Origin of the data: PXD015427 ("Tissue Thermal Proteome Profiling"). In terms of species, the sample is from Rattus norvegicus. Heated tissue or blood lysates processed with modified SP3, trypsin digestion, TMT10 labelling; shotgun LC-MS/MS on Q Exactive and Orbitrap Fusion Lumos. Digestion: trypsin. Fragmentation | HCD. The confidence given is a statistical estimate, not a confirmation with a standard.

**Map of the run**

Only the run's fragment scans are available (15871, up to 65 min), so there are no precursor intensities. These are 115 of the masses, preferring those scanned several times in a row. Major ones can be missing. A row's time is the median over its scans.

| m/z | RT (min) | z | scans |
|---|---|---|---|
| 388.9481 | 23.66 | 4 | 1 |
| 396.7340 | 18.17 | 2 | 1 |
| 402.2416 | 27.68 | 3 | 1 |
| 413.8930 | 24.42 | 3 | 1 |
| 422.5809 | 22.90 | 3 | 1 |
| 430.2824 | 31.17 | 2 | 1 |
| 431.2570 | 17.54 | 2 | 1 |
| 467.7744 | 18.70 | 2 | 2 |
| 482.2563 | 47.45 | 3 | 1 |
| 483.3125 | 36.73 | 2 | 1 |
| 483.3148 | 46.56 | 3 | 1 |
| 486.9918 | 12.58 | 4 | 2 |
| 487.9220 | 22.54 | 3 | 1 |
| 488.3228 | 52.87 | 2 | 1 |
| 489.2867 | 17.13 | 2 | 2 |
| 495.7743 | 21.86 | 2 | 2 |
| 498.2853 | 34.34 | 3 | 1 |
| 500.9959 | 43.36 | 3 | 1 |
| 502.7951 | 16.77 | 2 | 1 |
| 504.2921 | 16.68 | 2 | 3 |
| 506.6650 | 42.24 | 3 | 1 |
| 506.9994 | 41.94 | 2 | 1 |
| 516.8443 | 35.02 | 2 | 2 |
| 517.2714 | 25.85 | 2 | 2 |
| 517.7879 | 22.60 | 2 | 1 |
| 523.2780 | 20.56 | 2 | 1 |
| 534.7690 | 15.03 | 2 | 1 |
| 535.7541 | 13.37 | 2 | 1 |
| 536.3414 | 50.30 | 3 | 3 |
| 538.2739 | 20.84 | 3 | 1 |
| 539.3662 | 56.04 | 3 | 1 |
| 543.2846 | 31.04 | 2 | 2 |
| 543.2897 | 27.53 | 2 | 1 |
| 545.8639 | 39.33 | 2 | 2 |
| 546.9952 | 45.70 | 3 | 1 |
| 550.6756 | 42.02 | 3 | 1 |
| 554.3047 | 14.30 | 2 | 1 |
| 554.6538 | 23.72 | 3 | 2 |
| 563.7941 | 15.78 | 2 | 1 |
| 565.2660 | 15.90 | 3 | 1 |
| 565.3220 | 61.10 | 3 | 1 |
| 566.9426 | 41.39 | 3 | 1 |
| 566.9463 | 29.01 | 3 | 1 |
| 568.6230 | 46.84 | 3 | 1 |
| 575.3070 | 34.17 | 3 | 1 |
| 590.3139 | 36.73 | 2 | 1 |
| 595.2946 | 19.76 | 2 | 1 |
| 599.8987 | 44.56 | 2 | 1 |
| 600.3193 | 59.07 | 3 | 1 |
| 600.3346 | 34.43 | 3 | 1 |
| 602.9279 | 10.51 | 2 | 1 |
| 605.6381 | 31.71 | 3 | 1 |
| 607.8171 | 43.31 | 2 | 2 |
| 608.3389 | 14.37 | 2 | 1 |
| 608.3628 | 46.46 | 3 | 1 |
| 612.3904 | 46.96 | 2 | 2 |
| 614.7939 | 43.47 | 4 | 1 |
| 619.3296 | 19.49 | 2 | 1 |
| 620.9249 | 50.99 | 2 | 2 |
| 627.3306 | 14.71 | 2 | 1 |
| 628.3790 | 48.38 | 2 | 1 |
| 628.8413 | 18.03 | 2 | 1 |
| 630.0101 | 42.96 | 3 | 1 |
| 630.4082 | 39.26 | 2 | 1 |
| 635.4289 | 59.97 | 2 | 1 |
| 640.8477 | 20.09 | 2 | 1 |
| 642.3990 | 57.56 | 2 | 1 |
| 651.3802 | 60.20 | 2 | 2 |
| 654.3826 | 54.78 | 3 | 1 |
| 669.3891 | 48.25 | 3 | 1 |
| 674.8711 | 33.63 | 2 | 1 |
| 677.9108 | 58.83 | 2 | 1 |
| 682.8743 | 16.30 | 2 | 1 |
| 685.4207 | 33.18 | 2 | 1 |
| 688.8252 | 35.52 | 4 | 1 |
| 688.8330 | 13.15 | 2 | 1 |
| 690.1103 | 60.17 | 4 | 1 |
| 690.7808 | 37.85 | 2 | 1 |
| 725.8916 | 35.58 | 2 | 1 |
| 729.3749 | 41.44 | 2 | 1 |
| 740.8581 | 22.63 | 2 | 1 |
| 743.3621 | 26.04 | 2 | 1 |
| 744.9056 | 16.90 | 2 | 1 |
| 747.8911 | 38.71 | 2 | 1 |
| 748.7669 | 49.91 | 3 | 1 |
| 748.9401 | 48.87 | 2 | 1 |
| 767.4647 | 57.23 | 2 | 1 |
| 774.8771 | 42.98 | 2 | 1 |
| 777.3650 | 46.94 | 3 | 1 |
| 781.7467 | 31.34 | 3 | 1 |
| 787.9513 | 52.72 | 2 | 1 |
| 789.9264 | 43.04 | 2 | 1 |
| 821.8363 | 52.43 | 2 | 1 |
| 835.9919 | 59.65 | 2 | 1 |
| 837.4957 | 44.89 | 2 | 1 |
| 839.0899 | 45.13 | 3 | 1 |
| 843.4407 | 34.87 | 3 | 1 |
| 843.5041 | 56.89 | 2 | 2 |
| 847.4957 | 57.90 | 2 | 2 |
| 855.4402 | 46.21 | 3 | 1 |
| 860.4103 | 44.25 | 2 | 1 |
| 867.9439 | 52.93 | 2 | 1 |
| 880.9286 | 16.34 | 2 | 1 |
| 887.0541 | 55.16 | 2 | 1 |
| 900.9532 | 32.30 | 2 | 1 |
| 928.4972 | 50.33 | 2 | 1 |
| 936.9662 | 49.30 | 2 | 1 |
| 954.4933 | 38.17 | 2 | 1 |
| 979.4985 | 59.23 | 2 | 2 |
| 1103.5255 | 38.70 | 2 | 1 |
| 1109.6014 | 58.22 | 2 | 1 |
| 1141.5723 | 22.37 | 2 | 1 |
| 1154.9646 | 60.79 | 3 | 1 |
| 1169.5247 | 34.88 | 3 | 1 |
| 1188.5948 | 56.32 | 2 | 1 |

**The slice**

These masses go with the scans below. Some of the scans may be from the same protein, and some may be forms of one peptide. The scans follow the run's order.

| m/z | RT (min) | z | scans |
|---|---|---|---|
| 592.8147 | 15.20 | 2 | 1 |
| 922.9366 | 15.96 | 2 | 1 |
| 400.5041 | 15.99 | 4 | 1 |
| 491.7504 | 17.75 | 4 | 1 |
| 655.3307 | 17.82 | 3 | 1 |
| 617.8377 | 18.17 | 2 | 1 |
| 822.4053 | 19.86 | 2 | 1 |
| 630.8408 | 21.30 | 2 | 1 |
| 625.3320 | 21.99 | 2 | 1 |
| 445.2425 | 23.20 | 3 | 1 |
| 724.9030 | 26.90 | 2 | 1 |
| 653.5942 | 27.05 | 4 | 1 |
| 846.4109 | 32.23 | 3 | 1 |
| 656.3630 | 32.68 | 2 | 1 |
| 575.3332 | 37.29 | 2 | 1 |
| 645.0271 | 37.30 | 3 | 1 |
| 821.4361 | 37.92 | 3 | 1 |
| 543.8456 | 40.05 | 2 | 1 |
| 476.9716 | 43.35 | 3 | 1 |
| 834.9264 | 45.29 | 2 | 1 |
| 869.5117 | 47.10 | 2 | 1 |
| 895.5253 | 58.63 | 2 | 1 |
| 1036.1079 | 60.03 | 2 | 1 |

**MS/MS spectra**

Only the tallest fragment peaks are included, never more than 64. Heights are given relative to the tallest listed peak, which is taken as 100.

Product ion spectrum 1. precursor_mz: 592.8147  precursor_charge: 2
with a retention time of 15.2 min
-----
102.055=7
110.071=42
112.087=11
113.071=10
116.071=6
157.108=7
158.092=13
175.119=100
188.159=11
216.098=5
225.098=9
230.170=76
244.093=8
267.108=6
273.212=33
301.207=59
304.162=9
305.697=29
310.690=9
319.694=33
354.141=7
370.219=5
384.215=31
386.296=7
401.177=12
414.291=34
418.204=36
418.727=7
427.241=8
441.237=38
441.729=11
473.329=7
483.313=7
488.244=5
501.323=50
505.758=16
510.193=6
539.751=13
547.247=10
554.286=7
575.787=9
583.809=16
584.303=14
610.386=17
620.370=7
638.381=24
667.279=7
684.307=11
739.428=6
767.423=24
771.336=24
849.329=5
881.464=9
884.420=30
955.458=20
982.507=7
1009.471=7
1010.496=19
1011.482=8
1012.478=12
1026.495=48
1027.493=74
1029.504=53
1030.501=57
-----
Labelled peaks:
- y1+, 175.119
- y2+, 304.162
- y3+, 418.204
- y4+, 547.247
- y5+, 684.307
- y6+, 771.336
- y7+, 884.420
- b1+, 301.207
- b2+, 414.291
- b3+, 501.323
- b4+, 638.381
- b4++, 319.694
- b5+, 767.423
- b5++, 384.215
- b6+, 881.464
- b6++, 441.237
- b7++, 505.758
- y1-H2O+, 157.108
- y1-NH3+, 158.092
- y3-NH3+, 401.177
- y5-NH3+, 667.279
- b3-H2O+, 483.313
- b4-H2O+, 620.370
- b4-H2O++, 310.690
- a1+, 273.212
- a2+, 386.296
- a3+, 473.329
- a4+, 610.386
- a5+, 739.428
- precursor-H2O++, 583.809
- precursor-NH3++, 584.303
- EN-CO internal, 216.098
- SH internal, 225.098
- EN internal, 244.093
- HE internal, 267.108
- SHE internal, 354.141
- HENE internal, 510.193
- Imm-E, 102.055
- Imm-H, 110.071
- Imm-R-NH3, 112.087
- tag ion, 230.170
Best candidate: (tmt)-ALSHENER
Match confidence: 99%
Competing matches: none found
Protein: Optineurin (Optn, Q8R5M4)

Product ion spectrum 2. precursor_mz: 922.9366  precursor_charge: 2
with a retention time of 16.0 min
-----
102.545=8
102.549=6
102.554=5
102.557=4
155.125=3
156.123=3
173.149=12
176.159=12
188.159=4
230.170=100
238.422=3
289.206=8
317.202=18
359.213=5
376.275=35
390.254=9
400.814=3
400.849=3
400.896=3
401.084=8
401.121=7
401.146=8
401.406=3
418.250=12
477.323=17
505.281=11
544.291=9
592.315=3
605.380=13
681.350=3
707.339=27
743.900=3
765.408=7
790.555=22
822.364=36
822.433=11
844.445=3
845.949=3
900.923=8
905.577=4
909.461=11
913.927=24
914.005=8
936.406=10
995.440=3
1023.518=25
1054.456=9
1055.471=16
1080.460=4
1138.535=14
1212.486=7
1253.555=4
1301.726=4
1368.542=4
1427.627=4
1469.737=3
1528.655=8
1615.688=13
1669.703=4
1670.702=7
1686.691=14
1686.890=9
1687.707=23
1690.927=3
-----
Labelled peaks:
- y1+, 376.275
- y2+, 477.323
- y3+, 605.380
- y4+, 765.408
- y5+, 822.433
- y6+, 909.461
- y7+, 1023.518
- y8+, 1138.535
- y9+, 1253.555
- y11+, 1427.627
- y12+, 1528.655
- b1+, 317.202
- b2+, 418.250
- b3+, 505.281
- b4+, 592.315
- b5+, 707.339
- b6+, 822.364
- b7+, 936.406
- b9+, 1080.460
- b11+, 1368.542
- a1+, 289.206
- a2+, 390.254
- precursor-H2O++, 913.927
- tag ion, 230.170
Best candidate: (tmt)-STSSDDNSGC(cam)QTK(tmt)
Match confidence: 99%
Competing matches: none found
Protein: Transcobalamin-2 (Tcn2, Q9R0D6)

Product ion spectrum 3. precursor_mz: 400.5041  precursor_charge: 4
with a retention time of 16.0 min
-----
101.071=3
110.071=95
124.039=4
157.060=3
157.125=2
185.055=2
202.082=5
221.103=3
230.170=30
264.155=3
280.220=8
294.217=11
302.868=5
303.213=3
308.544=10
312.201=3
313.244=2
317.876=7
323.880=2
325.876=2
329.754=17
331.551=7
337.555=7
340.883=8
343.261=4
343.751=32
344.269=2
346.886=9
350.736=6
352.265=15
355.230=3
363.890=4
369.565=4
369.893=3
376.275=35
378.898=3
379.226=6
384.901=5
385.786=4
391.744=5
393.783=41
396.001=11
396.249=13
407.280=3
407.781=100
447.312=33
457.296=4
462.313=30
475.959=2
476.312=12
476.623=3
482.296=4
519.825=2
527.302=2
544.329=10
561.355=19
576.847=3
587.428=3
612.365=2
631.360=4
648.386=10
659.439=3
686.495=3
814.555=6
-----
Labelled peaks:
- y1+, 376.275
- y2+, 447.312
- y3+, 561.355
- y4+, 648.386
- b1+, 587.428
- b1++, 294.217
- b2+, 686.495
- b2++, 343.751
- b3+, 814.555
- b3++, 407.781
- b4++, 476.312
- b4+++, 317.876
- b5++, 519.825
- b5+++, 346.886
- b6++, 576.847
- b6+++, 384.901
- b7++, 612.365
- y3-NH3+, 544.329
- y4-NH3+, 631.360
- precursor-H2O++++, 396.001
- precursor-NH3++++, 396.249
- SN internal, 202.082
- Imm-Q, 101.071
- Imm-H, 110.071
- tag ion, 230.170
Best candidate: (tmt)-K(tmt)VQHSNAK(tmt)
Match confidence: 99%
Competing matches: none found
Protein: AP-2 complex subunit alpha (Ap2a1, A0A8I6A4J2)

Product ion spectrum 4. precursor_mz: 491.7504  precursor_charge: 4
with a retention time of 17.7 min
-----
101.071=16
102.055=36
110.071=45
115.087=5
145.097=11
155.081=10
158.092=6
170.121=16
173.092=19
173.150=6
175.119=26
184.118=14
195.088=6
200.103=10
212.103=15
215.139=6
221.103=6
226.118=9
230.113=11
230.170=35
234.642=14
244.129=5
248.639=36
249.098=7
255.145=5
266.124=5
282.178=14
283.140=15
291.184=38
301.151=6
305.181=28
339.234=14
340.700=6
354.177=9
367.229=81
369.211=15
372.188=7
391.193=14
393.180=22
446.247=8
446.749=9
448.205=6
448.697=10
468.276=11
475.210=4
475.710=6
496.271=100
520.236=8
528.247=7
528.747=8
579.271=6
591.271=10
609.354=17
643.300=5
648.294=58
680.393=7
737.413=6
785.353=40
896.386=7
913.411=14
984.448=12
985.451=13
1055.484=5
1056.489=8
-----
Labelled peaks:
- y1+, 175.119
- y3+, 391.193
- y4+, 520.236
- y5+, 591.271
- y6+, 648.294
- y7+, 785.353
- y7++, 393.180
- y8+, 913.411
- y9+, 984.448
- y10+, 1055.484
- y10++, 528.247
- b1+, 367.229
- b1++, 184.118
- b2+, 496.271
- b2++, 248.639
- b3+, 609.354
- b3++, 305.181
- b4+, 680.393
- b4++, 340.700
- b5+, 737.413
- b5++, 369.211
- y1-NH3+, 158.092
- y8-NH3+, 896.386
- y8-H2O++, 448.205
- y8-NH3++, 448.697
- b7-H2O++, 446.247
- a1+, 339.234
- a2+, 468.276
- AT-CO internal, 145.097
- AT-H2O internal, 155.081
- AT internal, 173.092
- HG internal, 195.088
- AQ internal, 200.103
- GAT-H2O internal, 212.103
- ATA-H2O internal, 226.118
- GAT internal, 230.113
- ATA internal, 244.129
- QH internal, 266.124
- AGAT internal, 301.151
- TAAQ internal, 372.188
- Imm-Q, 101.071
- Imm-E, 102.055
- Imm-H, 110.071
- tag ion, 230.170
- b7-H2O++ isotope, 446.749
- y10++ isotope, 528.747
- y9+ isotope, 985.451
Best candidate: (tmt)-HELAGATAAQHGAESER
Match confidence: 99%
Competing matches: none found
Protein: Nuclear mitotic apparatus protein 1 (Numa1, F1LW91)

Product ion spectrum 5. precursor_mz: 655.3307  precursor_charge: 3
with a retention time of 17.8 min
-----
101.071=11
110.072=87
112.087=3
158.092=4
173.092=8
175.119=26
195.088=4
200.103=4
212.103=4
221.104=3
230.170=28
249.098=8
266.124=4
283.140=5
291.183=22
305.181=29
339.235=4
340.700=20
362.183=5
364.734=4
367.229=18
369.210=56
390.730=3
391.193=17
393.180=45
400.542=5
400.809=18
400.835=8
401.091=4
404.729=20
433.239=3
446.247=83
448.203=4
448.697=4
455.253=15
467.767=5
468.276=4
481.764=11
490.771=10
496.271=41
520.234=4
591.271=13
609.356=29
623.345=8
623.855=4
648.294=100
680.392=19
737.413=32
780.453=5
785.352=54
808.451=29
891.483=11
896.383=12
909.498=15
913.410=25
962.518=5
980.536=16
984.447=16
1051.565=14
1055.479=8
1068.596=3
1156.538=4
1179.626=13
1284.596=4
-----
Same neutral mass as scan 4, at another charge and at about the same time. The peaks in common include scan 4's y4+, y5+, y6+, y7+, y7++, y8+, y9+ and y10+.
Labelled peaks:
- y1+, 175.119
- y3+, 391.193
- y4+, 520.234
- y5+, 591.271
- y6+, 648.294
- y7+, 785.352
- y7++, 393.180
- y8+, 913.410
- y9+, 984.447
- y10+, 1055.479
- y11+, 1156.538
- y13+, 1284.596
- b1+, 367.229
- b2+, 496.271
- b3+, 609.356
- b3++, 305.181
- b4+, 680.392
- b4++, 340.700
- b5+, 737.413
- b5++, 369.210
- b6+, 808.451
- b6++, 404.729
- b7+, 909.498
- b7++, 455.253
- b8+, 980.536
- b8++, 490.771
- b9+, 1051.565
- b10+, 1179.626
- y1-NH3+, 158.092
- y8-NH3+, 896.383
- y8-H2O++, 448.203
- y8-NH3++, 448.697
- b7-H2O+, 891.483
- b7-H2O++, 446.247
- b8-H2O+, 962.518
- b8-H2O++, 481.764
- a1+, 339.235
- a2+, 468.276
- a6+, 780.453
- AT internal, 173.092
- HG internal, 195.088
- AQ internal, 200.103
- QH internal, 266.124
- Imm-Q, 101.071
- Imm-H, 110.072
- Imm-R-NH3, 112.087
- tag ion, 230.170
Best candidate: (tmt)-HELAGATAAQHGAESER
Match confidence: 99%
Competing matches: none found
Protein: Nuclear mitotic apparatus protein 1 (Numa1, F1LW91)

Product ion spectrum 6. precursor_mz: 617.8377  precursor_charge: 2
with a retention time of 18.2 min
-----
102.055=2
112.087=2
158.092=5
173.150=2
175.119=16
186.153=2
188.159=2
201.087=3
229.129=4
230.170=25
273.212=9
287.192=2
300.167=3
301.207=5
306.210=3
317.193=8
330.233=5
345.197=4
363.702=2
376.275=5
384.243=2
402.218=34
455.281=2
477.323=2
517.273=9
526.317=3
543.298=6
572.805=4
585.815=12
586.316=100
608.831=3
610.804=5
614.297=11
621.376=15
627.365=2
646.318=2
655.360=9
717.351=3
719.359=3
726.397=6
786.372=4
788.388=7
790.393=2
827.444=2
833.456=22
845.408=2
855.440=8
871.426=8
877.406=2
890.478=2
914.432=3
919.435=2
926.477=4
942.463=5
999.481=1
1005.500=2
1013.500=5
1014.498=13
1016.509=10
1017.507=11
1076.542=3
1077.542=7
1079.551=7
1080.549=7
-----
Labelled peaks:
- y1+, 376.275
- y2+, 477.323
- y4+, 621.376
- y6+, 833.456
- b1+, 287.192
- b2+, 402.218
- b4+, 614.297
- precursor-H2O++, 608.831
- tag ion, 230.170
Best candidate: (tmt)-GDPDGSTK(tmt)
Match confidence: 98%
Competing matches: none found
Protein: Fibulin-2 (Fbln2, G3V6X1)
Further peaks fit a co-eluting peptide: (tmt)-AM(ox)AAEAEAAR (2+, m/z 618.32): y1+ 175.119, y3+ 317.193, y5+ 517.273, y6+ 646.318, y7+ 717.351, b5+ 719.359, y8+ 788.388, b6+ 790.393, b7+ 919.435

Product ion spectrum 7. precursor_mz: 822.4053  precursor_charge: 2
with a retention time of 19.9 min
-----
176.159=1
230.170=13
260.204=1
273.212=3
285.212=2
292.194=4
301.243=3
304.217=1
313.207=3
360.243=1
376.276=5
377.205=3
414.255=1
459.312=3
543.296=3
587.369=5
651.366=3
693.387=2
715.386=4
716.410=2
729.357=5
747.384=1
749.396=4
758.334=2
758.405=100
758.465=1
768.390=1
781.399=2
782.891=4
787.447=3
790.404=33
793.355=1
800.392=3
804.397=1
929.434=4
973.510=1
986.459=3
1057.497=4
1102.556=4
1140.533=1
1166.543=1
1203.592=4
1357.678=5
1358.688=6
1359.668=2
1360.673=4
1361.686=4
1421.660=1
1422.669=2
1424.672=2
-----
Labelled peaks:
- y1+, 376.276
- y4+, 651.366
- y9+, 1166.543
- b1+, 377.205
- b5+, 793.355
- y2-CH4SO+, 459.312
- y4-CH4SO+, 587.369
- y5-CH4SO+, 716.410
- y6-CH4SO+, 787.447
- y8-CH4SO+, 973.510
- y9-CH4SO+, 1102.556
- y10-CH4SO+, 1203.592
- b2-CH4SO+, 414.255
- b3-CH4SO+, 543.296
- b5-CH4SO+, 729.357
- b6-CH4SO+, 800.392
- b7-CH4SO+, 929.434
- b8-CH4SO+, 986.459
- b9-CH4SO+, 1057.497
- precursor-CH4SO++, 790.404
- tag ion, 230.170
Best candidate: (tmt)-M(ox)TEGEAEGAM(ox)K(tmt)
Match confidence: 90%
Competing matches: none found
Protein: Optineurin (Optn, Q8R5M4)

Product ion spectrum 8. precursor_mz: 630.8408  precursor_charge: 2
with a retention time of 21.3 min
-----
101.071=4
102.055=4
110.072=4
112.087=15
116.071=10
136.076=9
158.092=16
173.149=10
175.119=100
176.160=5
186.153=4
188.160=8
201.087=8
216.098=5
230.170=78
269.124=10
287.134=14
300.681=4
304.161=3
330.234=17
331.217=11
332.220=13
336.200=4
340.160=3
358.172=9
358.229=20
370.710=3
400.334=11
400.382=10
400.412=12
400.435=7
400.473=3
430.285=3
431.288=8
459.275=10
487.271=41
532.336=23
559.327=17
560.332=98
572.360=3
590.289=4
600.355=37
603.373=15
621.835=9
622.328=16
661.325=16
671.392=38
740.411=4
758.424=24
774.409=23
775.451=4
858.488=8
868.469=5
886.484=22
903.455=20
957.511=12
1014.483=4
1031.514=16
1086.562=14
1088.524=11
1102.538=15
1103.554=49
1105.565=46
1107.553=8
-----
Labelled peaks:
- y1+, 175.119
- y2+, 304.161
- y5+, 590.289
- y6+, 661.325
- y7+, 774.409
- y8+, 903.455
- b1+, 358.229
- b2+, 487.271
- b3+, 600.355
- b4+, 671.392
- b5+, 758.424
- b6+, 886.484
- b7+, 957.511
- b8+, 1086.562
- y1-NH3+, 158.092
- y2-NH3+, 287.134
- y3-NH3+, 358.172
- b5-H2O+, 740.411
- b6-H2O+, 868.469
- a1+, 330.234
- a2+, 459.275
- a3+, 572.360
- a6+, 858.488
- precursor-H2O++, 621.835
- precursor-NH3++, 622.328
- AE internal, 201.087
- SQ internal, 216.098
- Imm-Q, 101.071
- Imm-E, 102.055
- Imm-R-NH3, 112.087
- tag ion, 230.170
Best candidate: (tmt)-QELASQAER
Match confidence: 99%
Competing matches: none found
Protein: Nuclear mitotic apparatus protein 1 (Numa1, F1LW91)

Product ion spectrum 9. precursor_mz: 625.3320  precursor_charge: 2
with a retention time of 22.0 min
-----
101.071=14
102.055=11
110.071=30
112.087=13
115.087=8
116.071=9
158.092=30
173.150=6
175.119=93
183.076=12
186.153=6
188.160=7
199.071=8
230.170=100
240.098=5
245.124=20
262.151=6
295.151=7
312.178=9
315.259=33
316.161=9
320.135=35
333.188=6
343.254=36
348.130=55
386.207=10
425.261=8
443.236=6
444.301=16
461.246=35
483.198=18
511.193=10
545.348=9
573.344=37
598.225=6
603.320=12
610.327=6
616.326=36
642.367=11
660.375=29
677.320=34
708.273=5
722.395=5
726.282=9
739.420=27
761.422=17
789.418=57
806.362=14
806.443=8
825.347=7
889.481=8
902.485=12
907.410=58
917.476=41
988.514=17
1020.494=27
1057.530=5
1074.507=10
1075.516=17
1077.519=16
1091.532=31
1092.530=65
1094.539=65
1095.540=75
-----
Labelled peaks:
- y1+, 175.119
- y2+, 262.151
- y3+, 333.188
- y4+, 461.246
- y6+, 677.320
- y7+, 806.362
- y8+, 907.410
- b1+, 343.254
- b2+, 444.301
- b3+, 573.344
- b4+, 660.375
- b5+, 789.418
- b6+, 917.476
- b7+, 988.514
- y1-NH3+, 158.092
- y2-NH3+, 245.124
- y3-NH3+, 316.161
- y4-H2O+, 443.236
- b4-H2O+, 642.367
- b8-H2O+, 1057.530
- a1+, 315.259
- a3+, 545.348
- a5+, 761.422
- a6+, 889.481
- precursor-H2O++, 616.326
- Imm-Q, 101.071
- Imm-E, 102.055
- Imm-R-NH3, 112.087
- tag ion, 230.170
Best candidate: (tmt)-LTESEQASR
Match confidence: 99%
Competing matches: none found
Protein: Nuclear mitotic apparatus protein 1 (Numa1, F1LW91)

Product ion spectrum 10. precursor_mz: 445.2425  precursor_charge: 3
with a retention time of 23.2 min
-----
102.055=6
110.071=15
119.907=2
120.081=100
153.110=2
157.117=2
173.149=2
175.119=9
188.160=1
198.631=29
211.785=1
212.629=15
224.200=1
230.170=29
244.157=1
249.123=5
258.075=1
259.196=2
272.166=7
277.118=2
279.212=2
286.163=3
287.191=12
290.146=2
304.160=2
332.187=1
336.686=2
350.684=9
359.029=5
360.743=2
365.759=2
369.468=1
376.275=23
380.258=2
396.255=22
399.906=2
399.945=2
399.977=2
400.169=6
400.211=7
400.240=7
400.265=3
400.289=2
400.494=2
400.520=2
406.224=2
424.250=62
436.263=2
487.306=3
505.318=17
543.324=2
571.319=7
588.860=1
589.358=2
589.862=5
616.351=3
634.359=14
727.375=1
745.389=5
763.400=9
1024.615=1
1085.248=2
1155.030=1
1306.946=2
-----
Labelled peaks:
- y1+, 376.275
- y2+, 505.318
- y3+, 634.359
- y4+, 763.400
- y5+++, 304.160
- b1+, 287.191
- b2+, 424.250
- b2++, 212.629
- b3+, 571.319
- b3++, 286.163
- b4++, 350.684
- y2-H2O+, 487.306
- y2-H2O++, 244.157
- y3-H2O+, 616.351
- y4-H2O+, 745.389
- a1+, 259.196
- a2+, 396.255
- a3+, 543.324
- FE-CO internal, 249.123
- FE internal, 277.118
- Imm-E, 102.055
- Imm-H, 110.071
- Imm-F, 120.081
- tag ion, 230.170
Best candidate: (tmt)-GHFEEEK(tmt)
Match confidence: 99%
Competing matches: none found
Protein: Nuclear mitotic apparatus protein 1 (Numa1, F1LW91)

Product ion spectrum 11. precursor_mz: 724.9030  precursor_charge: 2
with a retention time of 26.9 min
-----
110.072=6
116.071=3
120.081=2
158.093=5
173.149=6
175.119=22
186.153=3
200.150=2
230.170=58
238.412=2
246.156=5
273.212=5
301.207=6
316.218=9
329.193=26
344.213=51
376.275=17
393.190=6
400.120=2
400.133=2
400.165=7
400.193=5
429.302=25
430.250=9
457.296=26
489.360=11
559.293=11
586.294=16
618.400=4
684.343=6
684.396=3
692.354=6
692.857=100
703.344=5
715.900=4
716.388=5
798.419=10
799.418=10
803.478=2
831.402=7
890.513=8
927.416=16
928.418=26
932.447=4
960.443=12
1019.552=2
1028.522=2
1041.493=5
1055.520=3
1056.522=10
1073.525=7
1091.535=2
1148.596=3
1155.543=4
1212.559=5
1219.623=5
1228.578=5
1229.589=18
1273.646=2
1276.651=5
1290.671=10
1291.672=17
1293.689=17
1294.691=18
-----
Labelled peaks:
- y1+, 376.275
- y2+, 489.360
- y3+, 618.400
- y5+, 803.478
- y6+, 890.513
- y7+, 1019.552
- y8+, 1148.596
- b1+, 301.207
- b2+, 430.250
- b3+, 559.293
- b5+, 703.344
- b6+, 831.402
- b7+, 960.443
- b8+, 1073.525
- b8-H2O+, 1055.520
- a1+, 273.212
- a7+, 932.447
- precursor-H2O++, 715.900
- precursor-NH3++, 716.388
- tag ion, 230.170
Best candidate: (tmt)-AEESGQELK(tmt)
Match confidence: 99%
Competing matches: none found
Protein: Nuclear mitotic apparatus protein 1 (Numa1, F1LW91)

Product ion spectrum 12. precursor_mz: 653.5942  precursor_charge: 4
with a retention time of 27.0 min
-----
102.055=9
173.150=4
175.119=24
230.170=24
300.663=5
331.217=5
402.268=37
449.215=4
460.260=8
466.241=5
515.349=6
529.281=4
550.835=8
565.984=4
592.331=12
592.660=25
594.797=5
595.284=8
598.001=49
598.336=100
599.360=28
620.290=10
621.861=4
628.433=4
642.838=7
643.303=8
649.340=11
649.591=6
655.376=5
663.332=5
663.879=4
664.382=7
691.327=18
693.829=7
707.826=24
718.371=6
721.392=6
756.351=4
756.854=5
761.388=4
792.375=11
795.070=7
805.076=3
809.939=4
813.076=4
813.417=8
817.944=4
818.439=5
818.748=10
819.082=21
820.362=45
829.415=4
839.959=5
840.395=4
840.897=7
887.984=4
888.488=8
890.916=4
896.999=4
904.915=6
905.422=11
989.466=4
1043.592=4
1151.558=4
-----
Labelled peaks:
- y1+, 175.119
- y5++, 402.268
- y8++, 550.835
- y9++, 599.360
- y10++, 663.879
- y11++, 721.392
- y14+++, 598.001
- b1+, 331.217
- b2+, 460.260
- b3+, 620.290
- b4+, 691.327
- b5+, 820.362
- b9++, 643.303
- b10++, 707.826
- b11++, 756.351
- b13++, 840.395
- b14++, 904.915
- y2-NH3+, 515.349
- y3-NH3+, 628.433
- y14-NH3++, 887.984
- a4+, 663.332
- a5+, 792.375
- precursor-NH3++++, 649.340
- PPRD internal, 466.241
- PPRDE internal, 595.284
- Imm-E, 102.055
- tag ion, 230.170
- y14+++ isotope, 598.336
- precursor-NH3++++ isotope, 649.591
- y10++ isotope, 664.382
- b11++ isotope, 756.854
- b13++ isotope, 840.897
- y14-NH3++ isotope, 888.488
- b14++ isotope, 905.422
Best candidate: (tmt)-TEC(cam)AEPPRDEPPAEGTLK(tmt)R
Match confidence: 99%
Competing matches: none found
Protein: Serine/threonine-protein phosphatase 5 (Ppp5c, P53042)

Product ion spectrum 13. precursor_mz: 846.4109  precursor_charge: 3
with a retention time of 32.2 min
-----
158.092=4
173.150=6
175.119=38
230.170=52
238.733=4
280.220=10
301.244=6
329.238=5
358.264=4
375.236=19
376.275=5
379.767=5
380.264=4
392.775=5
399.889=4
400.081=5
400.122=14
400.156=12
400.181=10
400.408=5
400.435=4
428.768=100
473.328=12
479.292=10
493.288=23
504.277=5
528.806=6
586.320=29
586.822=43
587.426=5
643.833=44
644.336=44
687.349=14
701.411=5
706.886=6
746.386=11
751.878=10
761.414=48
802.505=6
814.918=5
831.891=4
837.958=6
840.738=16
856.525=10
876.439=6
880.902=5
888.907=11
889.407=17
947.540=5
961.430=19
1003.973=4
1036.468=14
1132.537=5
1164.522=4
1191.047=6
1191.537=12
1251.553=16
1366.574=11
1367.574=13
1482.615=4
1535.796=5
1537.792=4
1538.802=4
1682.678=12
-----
Labelled peaks:
- y1+, 175.119
- y3+, 375.236
- y4+, 504.277
- y7+, 761.414
- y8+, 876.439
- y9+, 1036.468
- y10+, 1164.522
- y11+, 1251.553
- y12+, 1366.574
- b1+, 587.426
- b4+, 856.525
- b4++, 428.768
- b5++, 493.288
- b6++, 528.806
- b7++, 586.320
- b8++, 643.833
- b9++, 687.349
- b12++, 888.907
- y1-NH3+, 158.092
- precursor-NH3+++, 840.738
- tag ion, 230.170
- b8++ isotope, 644.336
- b12++ isotope, 889.407
- y12+ isotope, 1367.574
Best candidate: (tmt)-K(tmt)GPDEADDSQC(cam)DSGIESLR
Match confidence: 99%
Competing matches: none found
Protein: NF-kappa-B inhibitor epsilon (Nfkbie, F7FL44)

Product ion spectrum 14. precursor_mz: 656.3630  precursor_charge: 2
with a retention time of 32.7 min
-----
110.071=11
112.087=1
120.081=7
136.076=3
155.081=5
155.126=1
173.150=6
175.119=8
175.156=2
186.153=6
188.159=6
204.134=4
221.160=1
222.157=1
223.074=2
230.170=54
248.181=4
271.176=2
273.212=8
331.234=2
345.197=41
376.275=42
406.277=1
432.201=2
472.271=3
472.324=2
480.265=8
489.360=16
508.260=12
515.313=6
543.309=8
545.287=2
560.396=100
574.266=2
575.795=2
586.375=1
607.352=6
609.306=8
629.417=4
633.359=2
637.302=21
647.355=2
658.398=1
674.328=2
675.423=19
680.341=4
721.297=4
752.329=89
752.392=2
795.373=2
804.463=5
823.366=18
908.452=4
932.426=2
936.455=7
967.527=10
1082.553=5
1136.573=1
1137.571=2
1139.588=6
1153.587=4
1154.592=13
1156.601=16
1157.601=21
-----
Labelled peaks:
- y1+, 376.275
- y2+, 489.360
- y3+, 560.396
- y4+, 675.423
- y5+, 804.463
- y6+, 967.527
- b1+, 345.197
- b2+, 508.260
- b3+, 637.302
- b4+, 752.329
- b5+, 823.366
- b6+, 936.455
- y4-NH3+, 658.398
- a2+, 480.265
- a3+, 609.306
- a5+, 795.373
- a6+, 908.452
- precursor-H2O++, 647.355
- Imm-Y, 136.076
- tag ion, 230.170
Best candidate: (tmt)-DYEN(deam)AIK(tmt)
Match confidence: 99%
Competing matches: none found
Protein: Serine/threonine-protein phosphatase 5 (Ppp5c, P53042)

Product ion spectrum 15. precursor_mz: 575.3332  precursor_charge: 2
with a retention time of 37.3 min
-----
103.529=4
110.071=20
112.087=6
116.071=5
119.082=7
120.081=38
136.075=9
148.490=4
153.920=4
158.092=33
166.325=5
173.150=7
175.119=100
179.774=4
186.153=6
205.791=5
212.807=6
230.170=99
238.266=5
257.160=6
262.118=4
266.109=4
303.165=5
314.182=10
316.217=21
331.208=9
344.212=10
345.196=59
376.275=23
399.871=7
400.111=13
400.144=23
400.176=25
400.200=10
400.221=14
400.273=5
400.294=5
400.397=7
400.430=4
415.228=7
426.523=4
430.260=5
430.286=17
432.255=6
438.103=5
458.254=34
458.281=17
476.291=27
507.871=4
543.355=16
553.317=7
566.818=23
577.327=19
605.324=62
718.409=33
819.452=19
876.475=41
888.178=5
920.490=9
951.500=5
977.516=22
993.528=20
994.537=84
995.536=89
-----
Labelled peaks:
- y1+, 175.119
- y3+, 331.208
- y4+, 432.255
- b1+, 344.212
- b2+, 458.254
- b3+, 605.324
- b4+, 718.409
- b5+, 819.452
- b6+, 876.475
- y1-NH3+, 158.092
- y2-NH3+, 257.160
- y3-NH3+, 314.182
- y4-NH3+, 415.228
- a1+, 316.217
- a2+, 430.260
- a3+, 577.327
- precursor-NH3++, 566.818
- Imm-R-NH3, 112.087
- Imm-F, 120.081
- tag ion, 230.170
Best candidate: (tmt)-NNFITGVR
Match confidence: 99%
Competing matches: none found
Protein: Proton-coupled zinc antiporter SLC30A9, mitochondrial (Slc30a9, A0A8I5ZUD8)

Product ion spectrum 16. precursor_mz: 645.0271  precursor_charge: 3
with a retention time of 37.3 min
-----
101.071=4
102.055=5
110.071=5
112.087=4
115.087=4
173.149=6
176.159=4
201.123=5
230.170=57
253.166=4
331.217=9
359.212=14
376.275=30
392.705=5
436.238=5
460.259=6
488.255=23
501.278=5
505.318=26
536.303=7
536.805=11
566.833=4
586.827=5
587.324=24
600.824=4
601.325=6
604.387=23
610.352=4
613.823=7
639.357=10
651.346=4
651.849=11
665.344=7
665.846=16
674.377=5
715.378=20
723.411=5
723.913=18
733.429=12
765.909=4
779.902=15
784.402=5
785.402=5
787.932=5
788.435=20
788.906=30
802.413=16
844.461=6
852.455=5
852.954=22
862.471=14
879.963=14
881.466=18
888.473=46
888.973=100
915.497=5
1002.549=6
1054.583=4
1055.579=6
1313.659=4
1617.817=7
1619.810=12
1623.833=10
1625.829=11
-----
Labelled peaks:
- y1+, 376.275
- y2+, 505.318
- y2++, 253.166
- y3+, 604.387
- y4+, 733.429
- y5+, 862.471
- y10++, 723.411
- y11++, 787.932
- b1+, 359.212
- b2+, 488.255
- b3+, 587.324
- b4+, 715.378
- b5+, 802.413
- b6+, 915.497
- b7++, 536.303
- b8++, 600.824
- b9++, 665.344
- y5-H2O+, 844.461
- y6-NH3++, 501.278
- b5-H2O+, 784.402
- a1+, 331.217
- a2+, 460.259
- Imm-Q, 101.071
- Imm-E, 102.055
- Imm-R-NH3, 112.087
- tag ion, 230.170
- b8++ isotope, 601.325
Best candidate: (tmt)-EEVQSLREEVEK(tmt)
Match confidence: 99%
Competing matches: none found
Protein: Nuclear mitotic apparatus protein 1 (Numa1, F1LW91)

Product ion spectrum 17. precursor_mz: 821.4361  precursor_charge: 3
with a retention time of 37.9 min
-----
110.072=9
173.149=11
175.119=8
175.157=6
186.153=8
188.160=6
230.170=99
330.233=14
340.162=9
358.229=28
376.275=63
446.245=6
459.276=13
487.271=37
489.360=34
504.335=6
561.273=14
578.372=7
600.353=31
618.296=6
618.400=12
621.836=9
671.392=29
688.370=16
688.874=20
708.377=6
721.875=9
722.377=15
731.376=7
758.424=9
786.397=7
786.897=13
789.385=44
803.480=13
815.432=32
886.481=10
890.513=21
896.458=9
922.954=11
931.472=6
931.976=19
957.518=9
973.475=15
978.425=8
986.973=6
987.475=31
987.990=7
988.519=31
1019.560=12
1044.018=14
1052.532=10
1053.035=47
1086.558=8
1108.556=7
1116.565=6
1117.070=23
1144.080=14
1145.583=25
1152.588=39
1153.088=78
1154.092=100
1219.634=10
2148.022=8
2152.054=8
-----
Labelled peaks:
- y1+, 376.275
- y2+, 489.360
- y3+, 618.400
- y5+, 803.480
- y6+, 890.513
- y7+, 1019.560
- y9+, 1219.634
- y10++, 688.370
- y15++, 931.472
- y17++, 1052.532
- b1+, 358.229
- b2+, 487.271
- b3+, 600.353
- b4+, 671.392
- b5+, 758.424
- b6+, 886.481
- b7+, 957.518
- b8+, 1086.558
- b9++, 621.836
- b11++, 721.875
- b12++, 786.397
- b16++, 986.973
- y15-NH3++, 922.954
- y17-NH3++, 1044.018
- a1+, 330.233
- a2+, 459.276
- precursor-NH3+++, 815.432
- tag ion, 230.170
- y10++ isotope, 688.874
- b11++ isotope, 722.377
- b12++ isotope, 786.897
- y15++ isotope, 931.976
- b16++ isotope, 987.475
- y17++ isotope, 1053.035
Best candidate: (tmt)-QELASQAERAEESGQELK(tmt) via the M+1 peak
Match confidence: 90%
Competing matches: none found
Protein: Nuclear mitotic apparatus protein 1 (Numa1, F1LW91)

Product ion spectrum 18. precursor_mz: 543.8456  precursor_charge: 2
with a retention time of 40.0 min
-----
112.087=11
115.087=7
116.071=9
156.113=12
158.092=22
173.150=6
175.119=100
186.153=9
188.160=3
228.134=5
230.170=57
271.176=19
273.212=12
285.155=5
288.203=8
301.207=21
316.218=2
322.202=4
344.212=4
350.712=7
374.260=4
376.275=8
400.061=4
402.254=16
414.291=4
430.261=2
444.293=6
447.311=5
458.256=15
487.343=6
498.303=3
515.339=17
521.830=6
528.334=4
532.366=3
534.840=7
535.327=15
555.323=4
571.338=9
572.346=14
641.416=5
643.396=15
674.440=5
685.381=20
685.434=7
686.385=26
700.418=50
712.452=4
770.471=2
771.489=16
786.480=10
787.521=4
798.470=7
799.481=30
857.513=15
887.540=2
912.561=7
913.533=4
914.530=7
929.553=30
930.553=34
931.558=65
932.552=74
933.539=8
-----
Labelled peaks:
- y1+, 175.119
- y2+, 288.203
- y4+, 444.293
- y5+, 572.346
- y6+, 685.434
- y7+, 786.480
- b1+, 301.207
- b2+, 402.254
- b3+, 515.339
- b4+, 643.396
- b5+, 700.418
- b6+, 799.481
- y1-NH3+, 158.092
- y2-NH3+, 271.176
- y5-NH3+, 555.323
- a1+, 273.212
- a2+, 374.260
- a3+, 487.343
- a6+, 771.489
- precursor-H2O++, 534.840
- precursor-NH3++, 535.327
- QGV internal, 285.155
- Imm-R-NH3, 112.087
- tag ion, 230.170
Best candidate: (tmt)-ATIQGVLR
Match confidence: 99%
Competing matches: none found
Protein: AP-2 complex subunit alpha (Ap2a1, A0A8I6A4J2)

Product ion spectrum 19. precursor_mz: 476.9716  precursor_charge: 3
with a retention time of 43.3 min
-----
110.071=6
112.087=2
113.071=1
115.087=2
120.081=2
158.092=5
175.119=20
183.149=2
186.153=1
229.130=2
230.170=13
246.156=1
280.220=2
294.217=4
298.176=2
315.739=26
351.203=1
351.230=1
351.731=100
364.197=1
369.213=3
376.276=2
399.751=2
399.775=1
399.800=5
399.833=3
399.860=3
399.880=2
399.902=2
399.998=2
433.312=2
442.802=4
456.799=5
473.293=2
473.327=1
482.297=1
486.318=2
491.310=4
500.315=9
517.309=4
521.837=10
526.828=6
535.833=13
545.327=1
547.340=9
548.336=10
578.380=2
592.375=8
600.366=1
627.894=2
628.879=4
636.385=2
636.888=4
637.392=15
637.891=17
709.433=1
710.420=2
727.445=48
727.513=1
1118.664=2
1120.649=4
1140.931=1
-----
Labelled peaks:
- y1+, 175.119
- y2+, 246.156
- y5+, 517.309
- y7+, 727.445
- b1++, 294.217
- b2++, 351.731
- b4++, 456.799
- b5++, 500.315
- b6++, 535.833
- b7++, 592.375
- b8++, 627.894
- y1-NH3+, 158.092
- y2-NH3+, 229.130
- y7-H2O+, 709.433
- y7-NH3+, 710.420
- b5-H2O++, 491.310
- b6-H2O++, 526.828
- PLS internal, 298.176
- PLSA internal, 369.213
- PLSAL internal, 482.297
- Imm-R-NH3, 112.087
- tag ion, 230.170
Best candidate: (tmt)-K(tmt)DPLSALAR
Match confidence: 99%
Competing matches: none found
Protein: Cytospin-A (Specc1l, Q2KN99)

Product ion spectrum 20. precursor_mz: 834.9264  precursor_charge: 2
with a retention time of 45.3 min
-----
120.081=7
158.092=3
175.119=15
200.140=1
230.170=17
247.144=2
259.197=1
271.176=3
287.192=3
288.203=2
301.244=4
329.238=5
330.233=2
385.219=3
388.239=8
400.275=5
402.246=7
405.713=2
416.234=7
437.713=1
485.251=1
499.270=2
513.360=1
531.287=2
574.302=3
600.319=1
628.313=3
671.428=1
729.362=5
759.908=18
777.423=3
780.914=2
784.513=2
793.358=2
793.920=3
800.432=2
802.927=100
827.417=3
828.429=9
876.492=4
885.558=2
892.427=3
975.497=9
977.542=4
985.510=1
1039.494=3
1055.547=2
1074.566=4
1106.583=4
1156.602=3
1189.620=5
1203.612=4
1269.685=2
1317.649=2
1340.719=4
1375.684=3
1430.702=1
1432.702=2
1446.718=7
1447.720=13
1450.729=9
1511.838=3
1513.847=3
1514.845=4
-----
Labelled peaks:
- y1+, 175.119
- y2+, 288.203
- y3+, 402.246
- y4+, 531.287
- y6+, 777.423
- y7+, 876.492
- y8+, 977.542
- y9+, 1106.583
- b1+, 287.192
- b2+, 416.234
- b5+, 793.358
- b6+, 892.427
- b7+, 1039.494
- y1-NH3+, 158.092
- y2-NH3+, 271.176
- y3-NH3+, 385.219
- y10-CH4SO+, 1189.620
- b3-CH4SO+, 499.270
- b4-CH4SO+, 628.313
- b5-CH4SO+, 729.362
- b6-CH4SO+, 828.429
- b7-CH4SO+, 975.497
- b8-CH4SO+, 1074.566
- b9-CH4SO+, 1203.612
- b10-CH4SO+, 1317.649
- a1+, 259.197
- a2+, 388.239
- precursor-CH4SO++, 802.927
- Imm-F, 120.081
- tag ion, 230.170
Best candidate: (tmt)-GEM(ox)ETVFVENLR
Match confidence: 99%
Competing matches: none found
Protein: Putative hydroxypyruvate isomerase (Hyi, F1LZJ4)
Further peaks fit a co-eluting peptide: (tmt)-VALTGLTVAEYFR (2+, m/z 834.98): b2+ 400.275, y3+ 485.251, b3+ 513.360, b5+ 671.428, b6+ 784.513, b7+ 885.558, y9+ 1055.547, y10+ 1156.602, y11+ 1269.685, y12+ 1340.719

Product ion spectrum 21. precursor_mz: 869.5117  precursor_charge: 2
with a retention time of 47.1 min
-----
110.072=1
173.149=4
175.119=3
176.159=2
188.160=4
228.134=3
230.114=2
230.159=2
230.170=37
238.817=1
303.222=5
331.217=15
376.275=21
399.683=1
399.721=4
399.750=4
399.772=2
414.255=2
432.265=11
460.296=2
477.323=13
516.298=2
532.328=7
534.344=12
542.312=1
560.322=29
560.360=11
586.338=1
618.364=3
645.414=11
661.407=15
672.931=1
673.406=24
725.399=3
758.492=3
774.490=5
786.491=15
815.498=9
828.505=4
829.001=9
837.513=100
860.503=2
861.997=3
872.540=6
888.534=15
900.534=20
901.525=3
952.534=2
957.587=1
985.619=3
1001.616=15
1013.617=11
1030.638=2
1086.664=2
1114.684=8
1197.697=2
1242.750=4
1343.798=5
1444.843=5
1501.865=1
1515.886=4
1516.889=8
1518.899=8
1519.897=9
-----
Labelled peaks:
- y1+, 376.275
- y2+, 477.323
- y4+, 725.399
- y6+, 952.534
- b1+, 331.217
- b2+, 432.265
- b3+, 560.322
- b4+, 673.406
- b5+, 786.491
- b6+, 900.534
- b7+, 1013.617
- y2-NH3+, 460.296
- y3-CH4SO+, 560.360
- y4-CH4SO+, 661.407
- y5-CH4SO+, 774.490
- y6-CH4SO+, 888.534
- y7-CH4SO+, 1001.616
- b2-H2O+, 414.255
- b3-H2O+, 542.312
- b9-CH4SO+, 1197.697
- a1+, 303.222
- a3+, 532.328
- a4+, 645.414
- a5+, 758.492
- a6+, 872.540
- a7+, 985.619
- precursor-CH4SO++, 837.513
- precursor-H2O++, 860.503
- tag ion, 230.170
Best candidate: (tmt)-TTQIINITM(ox)TK(tmt)
Match confidence: 99%
Competing matches: none found
Protein: Nuclear mitotic apparatus protein 1 (Numa1, F1LW91)

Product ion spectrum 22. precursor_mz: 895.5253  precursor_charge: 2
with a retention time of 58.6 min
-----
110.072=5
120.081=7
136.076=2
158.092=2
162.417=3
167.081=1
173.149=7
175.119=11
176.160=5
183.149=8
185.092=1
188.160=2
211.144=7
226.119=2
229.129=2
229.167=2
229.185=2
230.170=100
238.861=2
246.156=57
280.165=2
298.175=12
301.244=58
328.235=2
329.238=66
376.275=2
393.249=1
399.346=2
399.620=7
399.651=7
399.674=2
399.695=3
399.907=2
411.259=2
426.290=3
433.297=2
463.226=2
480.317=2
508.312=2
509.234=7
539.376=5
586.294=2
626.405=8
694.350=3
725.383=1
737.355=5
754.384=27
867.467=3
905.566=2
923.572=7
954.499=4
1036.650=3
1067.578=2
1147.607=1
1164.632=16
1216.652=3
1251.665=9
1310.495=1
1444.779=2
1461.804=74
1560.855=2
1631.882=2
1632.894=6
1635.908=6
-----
Labelled peaks:
- y1+, 175.119
- y2+, 246.156
- y6+, 586.294
- y8+, 754.384
- y9+, 867.467
- y10+, 954.499
- y11+, 1067.578
- y12+, 1164.632
- y13+, 1251.665
- y15+, 1461.804
- b1+, 329.238
- b2+, 426.290
- b3+, 539.376
- b4+, 626.405
- b7+, 923.572
- b8+, 1036.650
- y1-NH3+, 158.092
- y2-NH3+, 229.129
- y8-NH3+, 737.355
- y12-NH3+, 1147.607
- y15-NH3+, 1444.779
- b7-H2O+, 905.566
- a1+, 301.244
- SP-H2O internal, 167.081
- PL-CO internal, 183.149
- SP internal, 185.092
- PL internal, 211.144
- PAG internal, 226.119
- PLS-H2O internal, 280.165
- PLS internal, 298.175
- LSPL internal, 411.259
- PLSPL internal, 508.312
- PAGPAD internal, 509.234
- tag ion, 230.170
Best candidate: (tmt)-VPLSPLSLPAGPADAR
Match confidence: 99%
Competing matches: none found
Protein: CREB-regulated transcription coactivator 2 (Crtc2, Q3LRZ1)

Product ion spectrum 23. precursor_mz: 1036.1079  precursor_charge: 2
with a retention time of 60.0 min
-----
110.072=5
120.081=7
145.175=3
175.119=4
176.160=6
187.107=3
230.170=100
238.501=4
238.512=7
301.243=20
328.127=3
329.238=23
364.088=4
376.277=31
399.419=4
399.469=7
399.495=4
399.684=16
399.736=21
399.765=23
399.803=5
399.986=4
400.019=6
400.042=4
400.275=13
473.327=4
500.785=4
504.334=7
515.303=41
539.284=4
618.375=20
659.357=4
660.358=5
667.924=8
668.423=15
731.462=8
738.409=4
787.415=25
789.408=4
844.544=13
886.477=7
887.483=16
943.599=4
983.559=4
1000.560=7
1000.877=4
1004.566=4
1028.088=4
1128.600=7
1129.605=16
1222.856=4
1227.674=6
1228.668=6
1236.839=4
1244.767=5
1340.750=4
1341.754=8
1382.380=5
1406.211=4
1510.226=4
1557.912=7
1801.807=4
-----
Labelled peaks:
- y1+, 376.277
- y2+, 504.334
- y3+, 618.375
- y4+, 731.462
- y5+, 844.544
- y6+, 943.599
- b1+, 329.238
- b2+, 400.275
- b3+, 515.303
- b5+, 659.357
- b6+, 787.415
- b7+, 886.477
- b9+, 1128.600
- b10+, 1227.674
- b11+, 1340.750
- a1+, 301.243
- tag ion, 230.170
- b10+ isotope, 1228.668
Best candidate: (tmt)-VADGSQVLEVLLNQK(tmt)
Match confidence: 99%
Competing matches: none found
Protein: Sushi domain containing 2 (Susd2, A0A0G2K0Q8)

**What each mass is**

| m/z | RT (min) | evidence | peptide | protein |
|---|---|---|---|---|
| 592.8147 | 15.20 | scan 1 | (tmt)-ALSHENER | Optn |
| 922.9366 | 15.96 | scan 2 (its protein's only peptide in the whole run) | (tmt)-STSSDDNSGC(cam)QTK(tmt) | Tcn2 (rests on one peptide) |
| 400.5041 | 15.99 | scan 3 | (tmt)-K(tmt)VQHSNAK(tmt) | Ap2a1 |
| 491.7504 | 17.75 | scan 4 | (tmt)-HELAGATAAQHGAESER | Numa1 |
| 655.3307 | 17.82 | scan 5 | (tmt)-HELAGATAAQHGAESER | Numa1 |
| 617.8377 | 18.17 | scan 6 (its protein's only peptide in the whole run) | (tmt)-GDPDGSTK(tmt) | Fbln2 (rests on one peptide) |
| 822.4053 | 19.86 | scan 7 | (tmt)-M(ox)TEGEAEGAM(ox)K(tmt) | Optn |
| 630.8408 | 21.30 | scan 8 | (tmt)-QELASQAER | Numa1 |
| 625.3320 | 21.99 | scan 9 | (tmt)-LTESEQASR | Numa1 |
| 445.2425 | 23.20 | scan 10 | (tmt)-GHFEEEK(tmt) | Numa1 |
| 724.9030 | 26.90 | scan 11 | (tmt)-AEESGQELK(tmt) | Numa1 |
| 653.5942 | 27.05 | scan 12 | (tmt)-TEC(cam)AEPPRDEPPAEGTLK(tmt)R | Ppp5c |
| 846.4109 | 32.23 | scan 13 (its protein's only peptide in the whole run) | (tmt)-K(tmt)GPDEADDSQC(cam)DSGIESLR | Nfkbie (rests on one peptide) |
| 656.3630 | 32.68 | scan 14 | (tmt)-DYEN(deam)AIK(tmt) | Ppp5c |
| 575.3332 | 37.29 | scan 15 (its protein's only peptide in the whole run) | (tmt)-NNFITGVR | Slc30a9 (rests on one peptide) |
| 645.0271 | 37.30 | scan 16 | (tmt)-EEVQSLREEVEK(tmt) | Numa1 |
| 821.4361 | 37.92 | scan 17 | (tmt)-QELASQAERAEESGQELK(tmt) via the M+1 peak | Numa1 |
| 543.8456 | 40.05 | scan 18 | (tmt)-ATIQGVLR | Ap2a1 |
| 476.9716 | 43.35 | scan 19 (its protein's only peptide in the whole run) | (tmt)-K(tmt)DPLSALAR | Specc1l (rests on one peptide) |
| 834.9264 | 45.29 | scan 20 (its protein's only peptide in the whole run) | (tmt)-GEM(ox)ETVFVENLR | Hyi (rests on one peptide) |
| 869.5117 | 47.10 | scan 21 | (tmt)-TTQIINITM(ox)TK(tmt) | Numa1 |
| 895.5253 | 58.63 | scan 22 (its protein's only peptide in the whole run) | (tmt)-VPLSPLSLPAGPADAR | Crtc2 (rests on one peptide) |
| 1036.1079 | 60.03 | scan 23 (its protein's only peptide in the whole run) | (tmt)-VADGSQVLEVLLNQK(tmt) | Susd2 (rests on one peptide) |

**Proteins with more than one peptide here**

- Scans 1 and 7: 2 peptides of Optineurin (Optn, Q8R5M4). These scans cover residues 99-106 and 194-204 of its 585 residues.
- Scans 3 and 18: 2 peptides of AP-2 complex subunit alpha (Ap2a1, A0A8I6A4J2). These scans cover residues 334-341 and 592-599 of its 1017 residues.
- Scans 4, 5, 8, 9, 10, 11, 16, 17 and 21: 8 peptides of Nuclear mitotic apparatus protein 1 (Numa1, F1LW91). These scans cover residues 453-459, 781-797, 1286-1297, 1307-1324, 1552-1560 and 1805-1815 of its 2106 residues.
- Scans 12 and 14: 2 peptides of Serine/threonine-protein phosphatase 5 (Ppp5c, P53042). These scans cover residues 9-27 and 43-49 of its 499 residues.